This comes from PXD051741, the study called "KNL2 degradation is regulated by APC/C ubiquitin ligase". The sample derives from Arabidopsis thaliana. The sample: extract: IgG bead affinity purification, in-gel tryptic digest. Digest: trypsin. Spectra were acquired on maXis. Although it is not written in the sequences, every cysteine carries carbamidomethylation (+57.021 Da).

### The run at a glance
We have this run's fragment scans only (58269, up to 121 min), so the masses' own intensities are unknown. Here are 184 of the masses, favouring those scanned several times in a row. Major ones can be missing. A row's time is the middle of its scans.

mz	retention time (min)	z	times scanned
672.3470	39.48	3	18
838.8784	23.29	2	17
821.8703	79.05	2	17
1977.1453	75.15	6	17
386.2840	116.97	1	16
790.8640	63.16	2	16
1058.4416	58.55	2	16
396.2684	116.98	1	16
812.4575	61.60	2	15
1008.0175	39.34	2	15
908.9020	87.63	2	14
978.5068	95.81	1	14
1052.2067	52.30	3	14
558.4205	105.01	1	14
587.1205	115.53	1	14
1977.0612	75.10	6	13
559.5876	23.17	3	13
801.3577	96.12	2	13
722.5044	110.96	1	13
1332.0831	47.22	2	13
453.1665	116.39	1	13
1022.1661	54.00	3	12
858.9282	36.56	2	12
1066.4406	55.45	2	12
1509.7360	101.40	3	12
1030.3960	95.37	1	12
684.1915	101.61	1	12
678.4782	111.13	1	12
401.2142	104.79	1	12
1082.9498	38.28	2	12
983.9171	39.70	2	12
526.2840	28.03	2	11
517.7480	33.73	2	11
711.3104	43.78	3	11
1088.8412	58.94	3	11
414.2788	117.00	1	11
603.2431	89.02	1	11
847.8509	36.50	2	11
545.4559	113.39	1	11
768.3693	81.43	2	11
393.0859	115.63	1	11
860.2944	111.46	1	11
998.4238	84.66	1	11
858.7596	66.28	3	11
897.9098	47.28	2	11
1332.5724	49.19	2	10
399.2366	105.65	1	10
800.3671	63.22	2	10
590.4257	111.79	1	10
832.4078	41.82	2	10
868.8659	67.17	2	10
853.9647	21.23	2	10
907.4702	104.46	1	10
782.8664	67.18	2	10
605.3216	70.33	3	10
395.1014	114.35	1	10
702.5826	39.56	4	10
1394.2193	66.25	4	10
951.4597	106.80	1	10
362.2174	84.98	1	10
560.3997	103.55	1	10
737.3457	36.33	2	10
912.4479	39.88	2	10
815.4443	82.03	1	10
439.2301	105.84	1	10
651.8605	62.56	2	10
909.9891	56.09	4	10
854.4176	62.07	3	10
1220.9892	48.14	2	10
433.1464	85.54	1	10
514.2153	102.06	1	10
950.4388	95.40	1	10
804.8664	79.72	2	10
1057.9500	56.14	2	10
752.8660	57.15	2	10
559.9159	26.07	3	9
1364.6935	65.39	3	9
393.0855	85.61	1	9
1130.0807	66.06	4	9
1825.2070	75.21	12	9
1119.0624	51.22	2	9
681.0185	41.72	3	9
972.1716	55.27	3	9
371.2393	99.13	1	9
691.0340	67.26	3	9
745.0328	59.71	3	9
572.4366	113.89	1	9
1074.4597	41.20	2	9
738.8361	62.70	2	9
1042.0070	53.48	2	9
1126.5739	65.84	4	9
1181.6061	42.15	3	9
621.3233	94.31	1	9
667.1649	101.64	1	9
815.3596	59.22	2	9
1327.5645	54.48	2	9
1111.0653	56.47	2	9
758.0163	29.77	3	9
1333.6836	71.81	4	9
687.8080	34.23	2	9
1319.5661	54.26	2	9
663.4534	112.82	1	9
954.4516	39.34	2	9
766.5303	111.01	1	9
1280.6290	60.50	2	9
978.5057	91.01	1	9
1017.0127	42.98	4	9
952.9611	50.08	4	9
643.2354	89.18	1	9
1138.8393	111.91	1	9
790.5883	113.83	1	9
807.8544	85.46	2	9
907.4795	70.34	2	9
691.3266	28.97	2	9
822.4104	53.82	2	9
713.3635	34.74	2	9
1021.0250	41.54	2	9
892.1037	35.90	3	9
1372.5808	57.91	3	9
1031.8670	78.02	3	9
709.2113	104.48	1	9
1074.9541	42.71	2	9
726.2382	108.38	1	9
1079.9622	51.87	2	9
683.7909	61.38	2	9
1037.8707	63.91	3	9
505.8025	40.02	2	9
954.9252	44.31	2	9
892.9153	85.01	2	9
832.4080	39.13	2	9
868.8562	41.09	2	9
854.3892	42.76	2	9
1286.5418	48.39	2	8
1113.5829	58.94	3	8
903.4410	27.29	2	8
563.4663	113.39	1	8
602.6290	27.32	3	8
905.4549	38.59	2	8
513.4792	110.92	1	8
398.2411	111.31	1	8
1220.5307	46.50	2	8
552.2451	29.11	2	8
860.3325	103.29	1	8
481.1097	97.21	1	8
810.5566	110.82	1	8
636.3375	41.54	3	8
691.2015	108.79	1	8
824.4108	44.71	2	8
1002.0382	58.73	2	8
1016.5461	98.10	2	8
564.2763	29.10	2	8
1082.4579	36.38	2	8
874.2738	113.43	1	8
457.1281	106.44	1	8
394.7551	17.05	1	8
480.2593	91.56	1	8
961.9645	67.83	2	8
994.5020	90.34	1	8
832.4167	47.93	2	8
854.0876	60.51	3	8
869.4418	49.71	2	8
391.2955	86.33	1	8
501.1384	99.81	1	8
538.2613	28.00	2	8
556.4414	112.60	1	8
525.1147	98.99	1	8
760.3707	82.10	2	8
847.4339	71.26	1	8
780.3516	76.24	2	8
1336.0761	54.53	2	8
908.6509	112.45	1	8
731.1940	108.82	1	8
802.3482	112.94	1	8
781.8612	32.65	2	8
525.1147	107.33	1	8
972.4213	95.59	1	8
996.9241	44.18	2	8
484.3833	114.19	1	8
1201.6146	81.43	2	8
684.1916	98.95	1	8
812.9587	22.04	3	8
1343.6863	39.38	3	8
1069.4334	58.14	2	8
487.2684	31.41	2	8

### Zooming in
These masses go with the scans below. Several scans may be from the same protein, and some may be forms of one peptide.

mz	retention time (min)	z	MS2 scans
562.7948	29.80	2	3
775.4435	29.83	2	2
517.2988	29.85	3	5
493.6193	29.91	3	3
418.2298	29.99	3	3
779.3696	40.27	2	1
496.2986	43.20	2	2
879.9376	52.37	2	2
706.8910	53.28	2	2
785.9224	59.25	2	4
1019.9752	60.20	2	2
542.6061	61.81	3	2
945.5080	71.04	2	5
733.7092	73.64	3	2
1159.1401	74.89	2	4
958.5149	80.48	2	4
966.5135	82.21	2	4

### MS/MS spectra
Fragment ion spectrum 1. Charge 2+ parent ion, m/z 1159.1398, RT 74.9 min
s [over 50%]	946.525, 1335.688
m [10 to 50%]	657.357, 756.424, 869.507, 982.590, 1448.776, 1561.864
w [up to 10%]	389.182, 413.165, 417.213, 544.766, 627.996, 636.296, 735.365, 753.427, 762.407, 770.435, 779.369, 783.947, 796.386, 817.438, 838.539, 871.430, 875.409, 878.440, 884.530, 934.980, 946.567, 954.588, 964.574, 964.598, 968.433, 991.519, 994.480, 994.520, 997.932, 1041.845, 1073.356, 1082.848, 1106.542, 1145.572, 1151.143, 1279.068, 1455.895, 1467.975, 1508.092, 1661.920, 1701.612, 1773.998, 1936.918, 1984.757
Fragment matches: y5-H2O = 417.21, y7 = 636.30, b8 = 657.36, y8 = 735.37, b9 = 756.42, b10 = 869.51, b11-H2O = 964.57, b11 = 982.59, y10-NH3 = 994.48, y13 = 1335.69, y14 = 1448.78, y15 = 1561.86, y17 = 1774.00
Peptide call: VGSAAASLVLLPLNYLVSNSGGSK, probability 90%

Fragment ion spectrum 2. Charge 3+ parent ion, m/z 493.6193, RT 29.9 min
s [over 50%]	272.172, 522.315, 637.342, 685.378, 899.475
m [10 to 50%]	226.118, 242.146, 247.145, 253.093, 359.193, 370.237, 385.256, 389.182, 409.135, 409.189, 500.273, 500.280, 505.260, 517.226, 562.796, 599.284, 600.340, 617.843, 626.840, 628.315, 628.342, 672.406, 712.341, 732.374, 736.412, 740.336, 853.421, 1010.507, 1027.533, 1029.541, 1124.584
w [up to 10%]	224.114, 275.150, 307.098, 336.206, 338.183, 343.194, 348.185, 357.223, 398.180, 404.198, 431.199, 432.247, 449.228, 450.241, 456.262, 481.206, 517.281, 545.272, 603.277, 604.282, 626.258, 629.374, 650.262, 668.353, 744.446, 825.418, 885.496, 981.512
Fragment matches: int(PQ) = 226.12, int(DH) = 253.09, y2 = 272.17, y3 = 385.26, int(PQY) = 389.18, y7²⁺ = 450.24, y8-H2O²⁺ = 505.26, int(KPQY) = 517.28, y4 = 522.32, y9²⁺ = 562.80, int(PQYVD) = 603.28, y10-H2O²⁺ = 617.84, y10²⁺ = 626.84, y5 = 637.34, y6 = 736.41, int(PQYVDH) = 740.34, y7 = 899.48, y8-NH3 = 1010.51, y8 = 1027.53, y9 = 1124.58
Peptide call: IIKPQYVDHIPR, probability 99%

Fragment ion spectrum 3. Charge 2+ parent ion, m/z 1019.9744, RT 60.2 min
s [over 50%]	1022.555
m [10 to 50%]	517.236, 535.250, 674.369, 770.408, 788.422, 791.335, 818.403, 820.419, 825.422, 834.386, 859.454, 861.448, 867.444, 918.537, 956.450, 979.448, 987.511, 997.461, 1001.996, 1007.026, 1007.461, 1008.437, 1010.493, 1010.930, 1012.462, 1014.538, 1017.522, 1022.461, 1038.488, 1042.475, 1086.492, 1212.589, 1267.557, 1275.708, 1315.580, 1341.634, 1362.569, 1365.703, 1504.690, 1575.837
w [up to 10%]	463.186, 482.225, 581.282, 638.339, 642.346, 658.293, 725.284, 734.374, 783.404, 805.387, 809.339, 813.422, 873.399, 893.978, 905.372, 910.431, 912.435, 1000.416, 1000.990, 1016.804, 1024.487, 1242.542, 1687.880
Fragment matches: b6-H2O = 517.24, b6 = 535.25, y7 = 783.40, b8-H2O = 809.34, b10-H2O = 979.45, b10 = 997.46, y10 = 1042.48, y12 = 1212.59, y13 = 1341.63, y14 = 1504.69
Peptide call: GSFGSVYEGISGDGDFFAVK, probability 90%

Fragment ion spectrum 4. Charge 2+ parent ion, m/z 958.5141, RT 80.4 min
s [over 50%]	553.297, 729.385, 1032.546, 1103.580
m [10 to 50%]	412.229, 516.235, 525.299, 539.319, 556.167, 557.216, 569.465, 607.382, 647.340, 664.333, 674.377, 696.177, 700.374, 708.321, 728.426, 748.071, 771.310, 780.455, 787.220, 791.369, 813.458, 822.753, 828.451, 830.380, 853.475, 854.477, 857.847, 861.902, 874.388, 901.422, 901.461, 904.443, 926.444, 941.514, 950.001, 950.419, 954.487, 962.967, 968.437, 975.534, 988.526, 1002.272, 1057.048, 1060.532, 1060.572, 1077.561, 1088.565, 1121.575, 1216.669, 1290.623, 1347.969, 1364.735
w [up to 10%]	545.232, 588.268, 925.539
Fragment matches: a5 = 525.30, b5 = 553.30, b6 = 700.37, y6 = 729.39, b7 = 813.46, y7 = 828.45, b9 = 941.51, precursor-NH3²⁺ = 950.00, y8 = 975.53, y9 = 1032.55, b10 = 1088.57, y10 = 1103.58, y11 = 1216.67
Peptide call: [Delta:H(2)C(2)]-EGINIFLAGFVPTENLR, probability 40%; alternatively anything else, probability 60%

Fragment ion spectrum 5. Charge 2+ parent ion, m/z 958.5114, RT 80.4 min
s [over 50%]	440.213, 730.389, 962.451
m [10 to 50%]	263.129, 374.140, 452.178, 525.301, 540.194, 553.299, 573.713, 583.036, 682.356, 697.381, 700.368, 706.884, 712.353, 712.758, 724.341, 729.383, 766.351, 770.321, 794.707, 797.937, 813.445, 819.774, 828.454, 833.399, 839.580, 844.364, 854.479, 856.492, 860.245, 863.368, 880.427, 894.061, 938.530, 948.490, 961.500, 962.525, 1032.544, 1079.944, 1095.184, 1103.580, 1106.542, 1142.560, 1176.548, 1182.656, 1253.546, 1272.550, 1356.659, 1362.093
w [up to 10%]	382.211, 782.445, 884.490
Fragment matches: b4 = 440.21, a5 = 525.30, b5 = 553.30, b6-H2O = 682.36, b6 = 700.37, y6-NH3 = 712.35, y6 = 729.38, y13-NH3²⁺ = 730.39, b7 = 813.45, y7 = 828.45, a8 = 856.49, b8 = 884.49, y9 = 1032.54, y10 = 1103.58
Peptide call: [Delta:H(2)C(2)]-EGINIFLAGFVPTENLR, probability 40%; alternatively anything else, probability 60%

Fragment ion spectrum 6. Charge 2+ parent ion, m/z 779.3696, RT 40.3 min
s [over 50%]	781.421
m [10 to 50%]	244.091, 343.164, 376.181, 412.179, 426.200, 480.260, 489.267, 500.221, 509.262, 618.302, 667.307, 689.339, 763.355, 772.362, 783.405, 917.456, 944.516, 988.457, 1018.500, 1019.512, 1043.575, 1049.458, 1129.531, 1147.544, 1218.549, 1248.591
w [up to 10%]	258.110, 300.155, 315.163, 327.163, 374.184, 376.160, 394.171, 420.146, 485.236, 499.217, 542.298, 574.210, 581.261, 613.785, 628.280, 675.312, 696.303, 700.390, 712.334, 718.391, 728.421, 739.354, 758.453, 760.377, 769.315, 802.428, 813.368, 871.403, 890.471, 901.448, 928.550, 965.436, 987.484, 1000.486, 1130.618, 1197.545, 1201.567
Fragment matches: none made
Peptide call: no confident match

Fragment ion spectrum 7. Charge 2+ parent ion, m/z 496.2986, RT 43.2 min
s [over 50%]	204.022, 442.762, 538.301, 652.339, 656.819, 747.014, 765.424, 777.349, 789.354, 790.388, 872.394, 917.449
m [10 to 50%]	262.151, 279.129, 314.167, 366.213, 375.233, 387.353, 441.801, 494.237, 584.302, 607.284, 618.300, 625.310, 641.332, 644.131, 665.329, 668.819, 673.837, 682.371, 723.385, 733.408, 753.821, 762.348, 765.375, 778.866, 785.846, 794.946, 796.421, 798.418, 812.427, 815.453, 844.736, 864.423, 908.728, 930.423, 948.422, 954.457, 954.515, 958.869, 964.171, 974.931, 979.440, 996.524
Fragment matches: y2 = 262.15, y3 = 375.23, y4 = 538.30, y5 = 652.34, y6 = 765.42
Peptide call: LLLNYISR, probability 90%

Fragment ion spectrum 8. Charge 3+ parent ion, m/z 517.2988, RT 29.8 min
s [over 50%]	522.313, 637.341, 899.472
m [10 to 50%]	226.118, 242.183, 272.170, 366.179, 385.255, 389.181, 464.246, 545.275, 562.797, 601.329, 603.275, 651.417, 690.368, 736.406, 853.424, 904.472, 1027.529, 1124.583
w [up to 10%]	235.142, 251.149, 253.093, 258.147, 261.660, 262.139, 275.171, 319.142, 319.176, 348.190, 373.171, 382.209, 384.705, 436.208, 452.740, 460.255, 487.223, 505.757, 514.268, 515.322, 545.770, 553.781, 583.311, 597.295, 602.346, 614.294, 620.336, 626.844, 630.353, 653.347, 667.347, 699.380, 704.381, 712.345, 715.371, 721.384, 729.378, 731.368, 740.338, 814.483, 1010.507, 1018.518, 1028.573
Relative to scan 2, this peptide measures about 71.04 Da heavier. The peaks in common include scan 2's y4, y5, y6, y7, y8, y9, y9²⁺ and y10²⁺.
Fragment matches: int(PQ) = 226.12, int(HI) = 251.15, int(DH) = 253.09, y4²⁺ = 261.66, y2 = 272.17, y5²⁺ = 319.18, int(DHI) = 366.18, y3 = 385.26, int(PQY) = 389.18, y8-NH3²⁺ = 505.76, y8²⁺ = 514.27, y4 = 522.31, y9²⁺ = 562.80, int(PQYVD) = 603.28, y10²⁺ = 626.84, y5 = 637.34, b6 = 651.42, y6 = 736.41, int(PQYVDH) = 740.34, b7 = 814.48, y7 = 899.47, y8-NH3 = 1010.51, y8 = 1027.53, b9 = 1028.57, y9 = 1124.58
Peptide call: AIIKPQYVDHIPR, probability 99%

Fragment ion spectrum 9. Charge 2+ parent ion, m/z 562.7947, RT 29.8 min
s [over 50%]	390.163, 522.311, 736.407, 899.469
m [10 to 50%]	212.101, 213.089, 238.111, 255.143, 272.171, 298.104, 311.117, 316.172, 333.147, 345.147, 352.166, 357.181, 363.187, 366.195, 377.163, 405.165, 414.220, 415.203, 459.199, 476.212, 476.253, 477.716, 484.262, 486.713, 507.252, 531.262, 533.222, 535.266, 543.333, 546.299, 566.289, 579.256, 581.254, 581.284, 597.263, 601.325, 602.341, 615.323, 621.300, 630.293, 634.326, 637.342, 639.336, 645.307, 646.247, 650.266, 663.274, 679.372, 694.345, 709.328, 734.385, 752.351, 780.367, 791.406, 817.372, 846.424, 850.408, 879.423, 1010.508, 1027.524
Against scan 2, this peptide measures about 354.26 Da lighter. Shared peaks include scan 2's y2, y4, y5, y6, y7 and y8.
Fragment matches: y2-NH3 = 255.14, y2 = 272.17, y4 = 522.31, y5 = 637.34, y6 = 736.41, y7 = 899.47, y8-NH3 = 1010.51, y8 = 1027.52
Peptide call: PQYVDHIPR, probability 99%

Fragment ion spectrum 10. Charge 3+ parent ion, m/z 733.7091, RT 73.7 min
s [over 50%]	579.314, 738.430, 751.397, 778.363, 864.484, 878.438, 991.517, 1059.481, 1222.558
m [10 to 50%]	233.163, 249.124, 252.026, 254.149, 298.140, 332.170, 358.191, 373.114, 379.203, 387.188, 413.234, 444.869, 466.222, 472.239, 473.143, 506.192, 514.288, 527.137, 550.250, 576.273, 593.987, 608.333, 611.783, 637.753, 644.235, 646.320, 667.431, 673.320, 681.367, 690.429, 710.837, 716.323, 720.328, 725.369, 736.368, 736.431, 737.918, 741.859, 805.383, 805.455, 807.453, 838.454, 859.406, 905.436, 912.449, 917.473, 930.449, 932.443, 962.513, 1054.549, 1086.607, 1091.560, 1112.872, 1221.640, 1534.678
Fragment matches: y6-NH3²⁺ = 332.17, int(SVAE) = 387.19, y5 = 579.31, b12²⁺ = 611.78, b7 = 673.32, y7 = 751.40, b9 = 859.41, y8 = 864.48, b10-H2O = 912.45, b10 = 930.45, b12 = 1222.56
Peptide call: KTGGDDVSVAEYLIATFVGEK, probability 90%

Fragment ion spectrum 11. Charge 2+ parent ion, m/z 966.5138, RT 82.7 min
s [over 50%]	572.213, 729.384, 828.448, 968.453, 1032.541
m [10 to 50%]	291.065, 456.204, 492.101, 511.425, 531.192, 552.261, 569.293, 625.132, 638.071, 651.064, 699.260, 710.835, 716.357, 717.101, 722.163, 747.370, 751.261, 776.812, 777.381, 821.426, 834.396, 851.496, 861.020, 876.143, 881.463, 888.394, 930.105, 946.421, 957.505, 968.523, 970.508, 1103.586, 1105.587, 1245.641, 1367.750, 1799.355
Fragment matches: b4 = 456.20, b5-NH3 = 552.26, b5 = 569.29, b6 = 716.36, y6 = 729.38, y7 = 828.45, b9 = 957.51, y9 = 1032.54, y10 = 1103.59
Peptide call: [Acetyl]-EGINIFLAGFVPTENLR, probability 90%

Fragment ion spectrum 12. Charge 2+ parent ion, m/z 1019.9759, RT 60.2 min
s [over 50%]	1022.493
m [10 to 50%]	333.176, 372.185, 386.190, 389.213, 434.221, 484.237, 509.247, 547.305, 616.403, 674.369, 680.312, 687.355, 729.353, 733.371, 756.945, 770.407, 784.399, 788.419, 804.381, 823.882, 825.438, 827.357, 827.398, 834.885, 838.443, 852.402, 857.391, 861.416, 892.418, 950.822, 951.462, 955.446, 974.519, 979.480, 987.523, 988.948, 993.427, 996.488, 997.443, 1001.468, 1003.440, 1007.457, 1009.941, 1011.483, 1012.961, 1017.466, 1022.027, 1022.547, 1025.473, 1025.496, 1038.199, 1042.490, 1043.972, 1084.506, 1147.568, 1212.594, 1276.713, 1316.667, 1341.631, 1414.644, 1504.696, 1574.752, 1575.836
Same precursor as scan 3 and at about the same time. The peaks in common include that scan's b10, y10, y12, y13 and y14.
Fragment matches: b7-H2O = 680.31, b8 = 827.36, y9 = 955.45, b10 = 997.44, y10-NH3 = 1025.47, y10 = 1042.49, b11 = 1084.51, y12 = 1212.59, y13 = 1341.63, y14 = 1504.70
Peptide call: GSFGSVYEGISGDGDFFAVK, probability 90%

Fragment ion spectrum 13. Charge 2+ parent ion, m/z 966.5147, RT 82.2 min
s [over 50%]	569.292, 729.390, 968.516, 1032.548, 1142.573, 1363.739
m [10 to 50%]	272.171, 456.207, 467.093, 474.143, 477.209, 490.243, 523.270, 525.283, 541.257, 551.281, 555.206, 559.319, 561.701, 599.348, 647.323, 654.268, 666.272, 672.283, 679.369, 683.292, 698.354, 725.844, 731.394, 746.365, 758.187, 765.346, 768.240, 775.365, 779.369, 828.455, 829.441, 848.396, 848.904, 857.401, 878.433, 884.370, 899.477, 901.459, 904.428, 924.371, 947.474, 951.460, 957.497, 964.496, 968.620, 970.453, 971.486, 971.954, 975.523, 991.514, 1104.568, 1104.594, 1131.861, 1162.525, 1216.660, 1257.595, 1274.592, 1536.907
The same precursor as scan 11 and at about the same time. Recurring here: that scan's b4, b5, b9, y6, y7 and y9.
Fragment matches: b4 = 456.21, b5-H2O = 551.28, b5 = 569.29, b6-H2O = 698.35, y6 = 729.39, y7 = 828.46, b7 = 829.44, b9 = 957.50, y8 = 975.52, y9 = 1032.55, b10 = 1104.57, y11 = 1216.66, y12 = 1363.74
Peptide call: [Acetyl]-EGINIFLAGFVPTENLR, probability 90%

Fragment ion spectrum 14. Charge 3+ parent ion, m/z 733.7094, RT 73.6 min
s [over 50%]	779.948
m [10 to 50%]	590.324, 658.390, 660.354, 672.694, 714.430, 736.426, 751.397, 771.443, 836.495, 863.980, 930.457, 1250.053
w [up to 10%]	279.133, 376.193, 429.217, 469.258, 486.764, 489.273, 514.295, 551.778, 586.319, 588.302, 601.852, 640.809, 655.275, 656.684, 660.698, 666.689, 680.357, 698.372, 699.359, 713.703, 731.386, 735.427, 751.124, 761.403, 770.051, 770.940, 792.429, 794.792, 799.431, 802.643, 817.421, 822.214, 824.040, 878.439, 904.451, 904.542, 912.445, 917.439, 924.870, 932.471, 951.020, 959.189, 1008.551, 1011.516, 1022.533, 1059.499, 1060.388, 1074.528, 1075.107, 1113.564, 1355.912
Fragment matches: y6 = 680.36, y7 = 751.40, b10-H2O = 912.45, b10 = 930.46, b11 = 1059.50
Peptide call: KTGGDDVSVAEYLIATFVGEK, probability 60%; alternatively anything else, probability 40%

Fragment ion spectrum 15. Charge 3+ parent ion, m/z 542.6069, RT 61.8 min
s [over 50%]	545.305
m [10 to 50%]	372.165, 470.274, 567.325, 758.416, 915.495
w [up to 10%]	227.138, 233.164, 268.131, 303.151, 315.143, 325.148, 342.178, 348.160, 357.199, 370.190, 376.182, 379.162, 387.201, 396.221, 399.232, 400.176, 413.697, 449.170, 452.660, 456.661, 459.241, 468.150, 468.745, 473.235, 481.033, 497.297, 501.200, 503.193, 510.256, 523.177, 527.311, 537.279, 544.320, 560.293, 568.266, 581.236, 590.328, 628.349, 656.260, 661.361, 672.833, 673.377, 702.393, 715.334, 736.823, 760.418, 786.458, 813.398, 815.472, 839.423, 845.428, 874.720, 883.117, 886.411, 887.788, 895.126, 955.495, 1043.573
Fragment matches: b4-H2O = 379.16, y3 = 459.24, y4 = 560.29, y10²⁺ = 672.83, y5 = 673.38, y6 = 786.46, precursor²⁺ = 813.40, y7 = 915.50, y8 = 1043.57
Peptide call: SPPDWQEILTHFR, probability 90%

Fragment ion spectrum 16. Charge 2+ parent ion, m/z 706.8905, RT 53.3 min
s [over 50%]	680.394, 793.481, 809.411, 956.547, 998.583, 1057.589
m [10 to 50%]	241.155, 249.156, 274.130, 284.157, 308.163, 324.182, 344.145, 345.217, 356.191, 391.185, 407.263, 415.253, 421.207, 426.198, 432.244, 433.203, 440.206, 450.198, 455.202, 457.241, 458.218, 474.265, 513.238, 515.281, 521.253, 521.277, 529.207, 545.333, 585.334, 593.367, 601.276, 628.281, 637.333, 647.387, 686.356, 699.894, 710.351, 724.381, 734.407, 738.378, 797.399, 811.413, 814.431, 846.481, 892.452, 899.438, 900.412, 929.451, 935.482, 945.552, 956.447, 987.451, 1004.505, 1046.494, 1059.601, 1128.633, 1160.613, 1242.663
Fragment matches: b4 = 356.19, y3 = 407.26, int(SSVF) = 421.21, b5-NH3 = 440.21, int(NATY) = 450.20, b5 = 457.24, y5 = 593.37, y6 = 680.39, y7 = 793.48, y8 = 956.55, y9 = 1057.59, y10 = 1128.63, y11 = 1242.66
Peptide call: AVNATYISSVFLK, probability 99%

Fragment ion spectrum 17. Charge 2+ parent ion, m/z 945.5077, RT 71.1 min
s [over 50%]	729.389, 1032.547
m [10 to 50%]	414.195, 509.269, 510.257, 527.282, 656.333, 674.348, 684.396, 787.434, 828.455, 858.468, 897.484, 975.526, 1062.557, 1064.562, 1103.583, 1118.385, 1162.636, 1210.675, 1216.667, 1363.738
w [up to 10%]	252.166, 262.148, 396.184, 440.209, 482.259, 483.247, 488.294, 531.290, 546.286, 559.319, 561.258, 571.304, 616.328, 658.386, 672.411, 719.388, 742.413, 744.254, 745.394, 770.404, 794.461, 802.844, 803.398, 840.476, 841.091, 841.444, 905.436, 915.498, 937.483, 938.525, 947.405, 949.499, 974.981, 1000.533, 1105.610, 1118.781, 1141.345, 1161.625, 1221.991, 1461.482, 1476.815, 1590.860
Against scan 11, this peptide measures about 42.01 Da lighter. The peaks in common include scan 11's y6, y7, y9 and y10. Moved by the same mass: that scan's b4 to 414.20, b5 to 527.28, b6 to 674.35, b9 to 915.50.
Fragment matches: b4-H2O = 396.18, b4 = 414.20, b5-H2O = 509.27, b5-NH3 = 510.26, b5 = 527.28, y4 = 531.29, b6-H2O = 656.33, b6 = 674.35, y6 = 729.39, b7-NH3 = 770.40, b7 = 787.43, y7 = 828.46, b8-NH3 = 841.44, b8 = 858.47, b9-H2O = 897.48, b9 = 915.50, y8 = 975.53, y9 = 1032.55, b10 = 1062.56, y10 = 1103.58, b11 = 1161.63, y11 = 1216.67, y12 = 1363.74, y13 = 1476.82, y14 = 1590.86
Peptide call: EGINIFLAGFVPTENLR, probability 99%

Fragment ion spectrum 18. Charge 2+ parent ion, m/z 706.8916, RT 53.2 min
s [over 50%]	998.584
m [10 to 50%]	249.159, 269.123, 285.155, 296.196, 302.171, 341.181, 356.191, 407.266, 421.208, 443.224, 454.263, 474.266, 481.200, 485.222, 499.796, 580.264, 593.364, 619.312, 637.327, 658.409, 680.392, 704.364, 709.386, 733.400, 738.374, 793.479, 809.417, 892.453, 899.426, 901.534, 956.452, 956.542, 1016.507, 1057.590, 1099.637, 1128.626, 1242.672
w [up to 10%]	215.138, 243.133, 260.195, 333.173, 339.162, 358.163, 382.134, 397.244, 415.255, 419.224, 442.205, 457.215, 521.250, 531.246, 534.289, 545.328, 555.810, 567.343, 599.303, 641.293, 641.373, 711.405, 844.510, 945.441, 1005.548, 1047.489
Same precursor as scan 16 and at about the same time. The peaks in common include that scan's y3, y5, y6, y7, y8, y9, y10 and y11.
Fragment matches: y2 = 260.20, b3 = 285.16, b4-NH3 = 339.16, b4 = 356.19, y7²⁺ = 397.24, y3 = 407.27, int(SSVF) = 421.21, y10-H2O²⁺ = 555.81, y5 = 593.36, y6 = 680.39, y7 = 793.48, y8 = 956.54, y9 = 1057.59, y10 = 1128.63, y11 = 1242.67
Peptide call: AVNATYISSVFLK, probability 99%
Further peaks fit a co-eluting peptide: LSLTPGSVLLVEGK/2 at m/z 706.92, with y3 = 333.17, b4 = 415.26, y5 = 545.33, y6 = 658.41, y8 = 844.51, y9 = 901.53, y10 = 998.58, y11 = 1099.64

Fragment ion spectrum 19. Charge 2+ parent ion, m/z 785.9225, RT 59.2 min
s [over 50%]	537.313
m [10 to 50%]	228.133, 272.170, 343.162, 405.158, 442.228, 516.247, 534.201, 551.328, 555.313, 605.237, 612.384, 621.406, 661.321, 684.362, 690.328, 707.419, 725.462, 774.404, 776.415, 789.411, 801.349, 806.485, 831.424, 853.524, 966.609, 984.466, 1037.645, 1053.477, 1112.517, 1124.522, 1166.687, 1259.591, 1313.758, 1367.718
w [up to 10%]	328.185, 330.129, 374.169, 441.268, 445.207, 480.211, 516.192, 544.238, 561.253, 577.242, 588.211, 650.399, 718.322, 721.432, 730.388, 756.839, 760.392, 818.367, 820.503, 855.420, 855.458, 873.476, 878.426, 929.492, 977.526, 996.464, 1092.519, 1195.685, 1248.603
Fragment matches: y2 = 272.17, int(PFE) = 374.17, b3 = 405.16, int(EAIQ) = 442.23, int(PFEA) = 445.21, b4-H2O = 516.19, b4 = 534.20, a5 = 577.24, b5 = 605.24, y5 = 612.38, a6 = 690.33, b6 = 718.32, y6 = 725.46, y7 = 853.52, y8 = 966.61, y9 = 1037.65, y10 = 1166.69, y11 = 1313.76
Peptide call: CPFEAIQIINLPR, probability 99%

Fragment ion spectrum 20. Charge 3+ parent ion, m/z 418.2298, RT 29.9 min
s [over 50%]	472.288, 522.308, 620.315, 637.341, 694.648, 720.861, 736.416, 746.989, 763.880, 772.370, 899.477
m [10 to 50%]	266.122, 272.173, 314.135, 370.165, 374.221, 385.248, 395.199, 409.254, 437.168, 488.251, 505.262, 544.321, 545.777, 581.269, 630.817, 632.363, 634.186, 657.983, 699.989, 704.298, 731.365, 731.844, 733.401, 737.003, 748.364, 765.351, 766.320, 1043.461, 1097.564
Against scan 9, this peptide measures about 128.09 Da heavier. Shared peaks include scan 9's y2, y4, y5, y6 and y7.
Fragment matches: y2 = 272.17, y3 = 385.25, int(PQYV) = 488.25, y8-H2O²⁺ = 505.26, y4 = 522.31, y5-NH3 = 620.32, y5 = 637.34, b6 = 731.37, y6 = 736.42, y7 = 899.48
Peptide call: KPQYVDHIPR, probability 99%

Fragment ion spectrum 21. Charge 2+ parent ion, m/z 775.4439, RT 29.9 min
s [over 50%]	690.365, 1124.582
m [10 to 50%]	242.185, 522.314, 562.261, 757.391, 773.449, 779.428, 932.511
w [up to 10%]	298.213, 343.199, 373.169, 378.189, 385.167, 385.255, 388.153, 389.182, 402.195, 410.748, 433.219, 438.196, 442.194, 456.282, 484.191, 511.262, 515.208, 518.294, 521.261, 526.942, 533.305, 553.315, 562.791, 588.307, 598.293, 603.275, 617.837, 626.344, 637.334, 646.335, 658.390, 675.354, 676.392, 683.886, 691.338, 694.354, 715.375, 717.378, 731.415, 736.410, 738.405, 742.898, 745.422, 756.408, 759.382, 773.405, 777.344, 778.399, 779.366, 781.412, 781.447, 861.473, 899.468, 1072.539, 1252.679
The same neutral mass as scan 8, in a different charge state and at about the same time. The peaks in common include scan 8's y3, y4, y5, y6, y7, y9 and y9²⁺.
Fragment matches: b3 = 298.21, y3 = 385.26, int(PQY) = 389.18, y4 = 522.31, y9²⁺ = 562.79, int(PQYVD) = 603.28, y10-H2O²⁺ = 617.84, y5 = 637.33, y12-NH3²⁺ = 731.42, y6 = 736.41, y7 = 899.47, y9 = 1124.58, y10 = 1252.68
Peptide call: AIIKPQYVDHIPR, probability 99%

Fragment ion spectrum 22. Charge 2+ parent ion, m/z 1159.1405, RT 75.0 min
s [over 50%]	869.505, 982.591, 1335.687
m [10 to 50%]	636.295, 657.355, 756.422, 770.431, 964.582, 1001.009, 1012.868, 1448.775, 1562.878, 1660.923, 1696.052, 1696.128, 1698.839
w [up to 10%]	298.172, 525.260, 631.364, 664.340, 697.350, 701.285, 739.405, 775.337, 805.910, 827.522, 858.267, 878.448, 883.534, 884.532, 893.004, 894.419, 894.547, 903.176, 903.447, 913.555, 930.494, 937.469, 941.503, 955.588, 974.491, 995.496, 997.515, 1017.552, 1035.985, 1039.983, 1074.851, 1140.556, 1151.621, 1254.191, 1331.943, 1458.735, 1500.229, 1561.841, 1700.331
The same precursor as scan 1 and at about the same time. Shared peaks include scan 1's b8, b9, b10, b11, y7, y13, y14 and y15.
Fragment matches: y7 = 636.30, b8 = 657.36, b9 = 756.42, b10 = 869.51, b11-H2O = 964.58, b11 = 982.59, y13 = 1335.69, y14 = 1448.78, y15 = 1561.84, y16 = 1660.92
Peptide call: VGSAAASLVLLPLNYLVSNSGGSK, probability 60%; alternatively anything else, probability 40%

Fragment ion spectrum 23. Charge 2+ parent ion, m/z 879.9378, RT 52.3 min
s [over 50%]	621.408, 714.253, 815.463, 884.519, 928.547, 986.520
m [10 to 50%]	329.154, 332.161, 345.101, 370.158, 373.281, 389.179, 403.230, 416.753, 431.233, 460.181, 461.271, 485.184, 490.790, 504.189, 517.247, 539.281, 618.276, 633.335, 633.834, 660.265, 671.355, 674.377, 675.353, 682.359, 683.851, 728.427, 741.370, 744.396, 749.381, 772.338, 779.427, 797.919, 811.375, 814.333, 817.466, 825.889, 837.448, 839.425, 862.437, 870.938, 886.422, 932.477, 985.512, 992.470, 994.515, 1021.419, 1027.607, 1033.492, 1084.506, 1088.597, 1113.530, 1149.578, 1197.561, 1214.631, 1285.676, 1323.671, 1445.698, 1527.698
Fragment matches: y3 = 403.23, b6 = 660.27, y6 = 744.40, precursor-H2O²⁺ = 870.94, y8 = 986.52, y10 = 1214.63, y11 = 1285.68, y12 = 1445.70
Peptide call: AELCADLELNQVIDR, probability 90%

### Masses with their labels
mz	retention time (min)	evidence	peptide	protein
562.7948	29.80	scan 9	PQYVDHIPR	ABCE2
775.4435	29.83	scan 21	AIIKPQYVDHIPR	ABCE2
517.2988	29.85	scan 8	AIIKPQYVDHIPR	ABCE2
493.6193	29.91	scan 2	IIKPQYVDHIPR	ABCE2
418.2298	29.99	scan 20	KPQYVDHIPR	ABCE2
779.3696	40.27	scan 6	unknown	-
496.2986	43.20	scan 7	LLLNYISR	Dymeclin (A0A7G2DPV3)
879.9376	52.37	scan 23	AELCADLELNQVIDR	ABCE2
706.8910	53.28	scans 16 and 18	AVNATYISSVFLK	Dymeclin (A0A7G2DPV3)
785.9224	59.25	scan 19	CPFEAIQIINLPR	ABCE2
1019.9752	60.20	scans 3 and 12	GSFGSVYEGISGDGDFFAVK	MEKK1
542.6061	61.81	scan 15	SPPDWQEILTHFR	ABCE2
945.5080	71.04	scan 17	EGINIFLAGFVPTENLR	ABCE2
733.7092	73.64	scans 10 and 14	KTGGDDVSVAEYLIATFVGEK	Dymeclin (A0A7G2DPV3)
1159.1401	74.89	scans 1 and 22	VGSAAASLVLLPLNYLVSNSGGSK	Dymeclin (A0A7G2DPV3)
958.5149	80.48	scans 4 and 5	[Delta:H(2)C(2)]-EGINIFLAGFVPTENLR (only a guess)	ABCE2, if the peptide is right
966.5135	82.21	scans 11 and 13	[Acetyl]-EGINIFLAGFVPTENLR	ABCE2

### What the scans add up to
- Scans 1, 7, 10, 16 and 18: 4 peptides of Dymeclin (AT9943_LOCUS287, A0A7G2DPV3). These scans cover residues 10-30, 101-113, 220-227 and 251-274 of its 1849 residues. Scans 14 and 22 may belong here too.
- Scans 2, 8, 9, 11, 13, 15, 17, 19, 20, 21 and 23: 8 peptides of ABC transporter E family member 2 (ABCE2, Q8LPJ4). These scans cover residues 65-77, 136-148, 166-178, 198-212 and 307-323 of its 605 residues. Scans 4 and 5 may belong here too.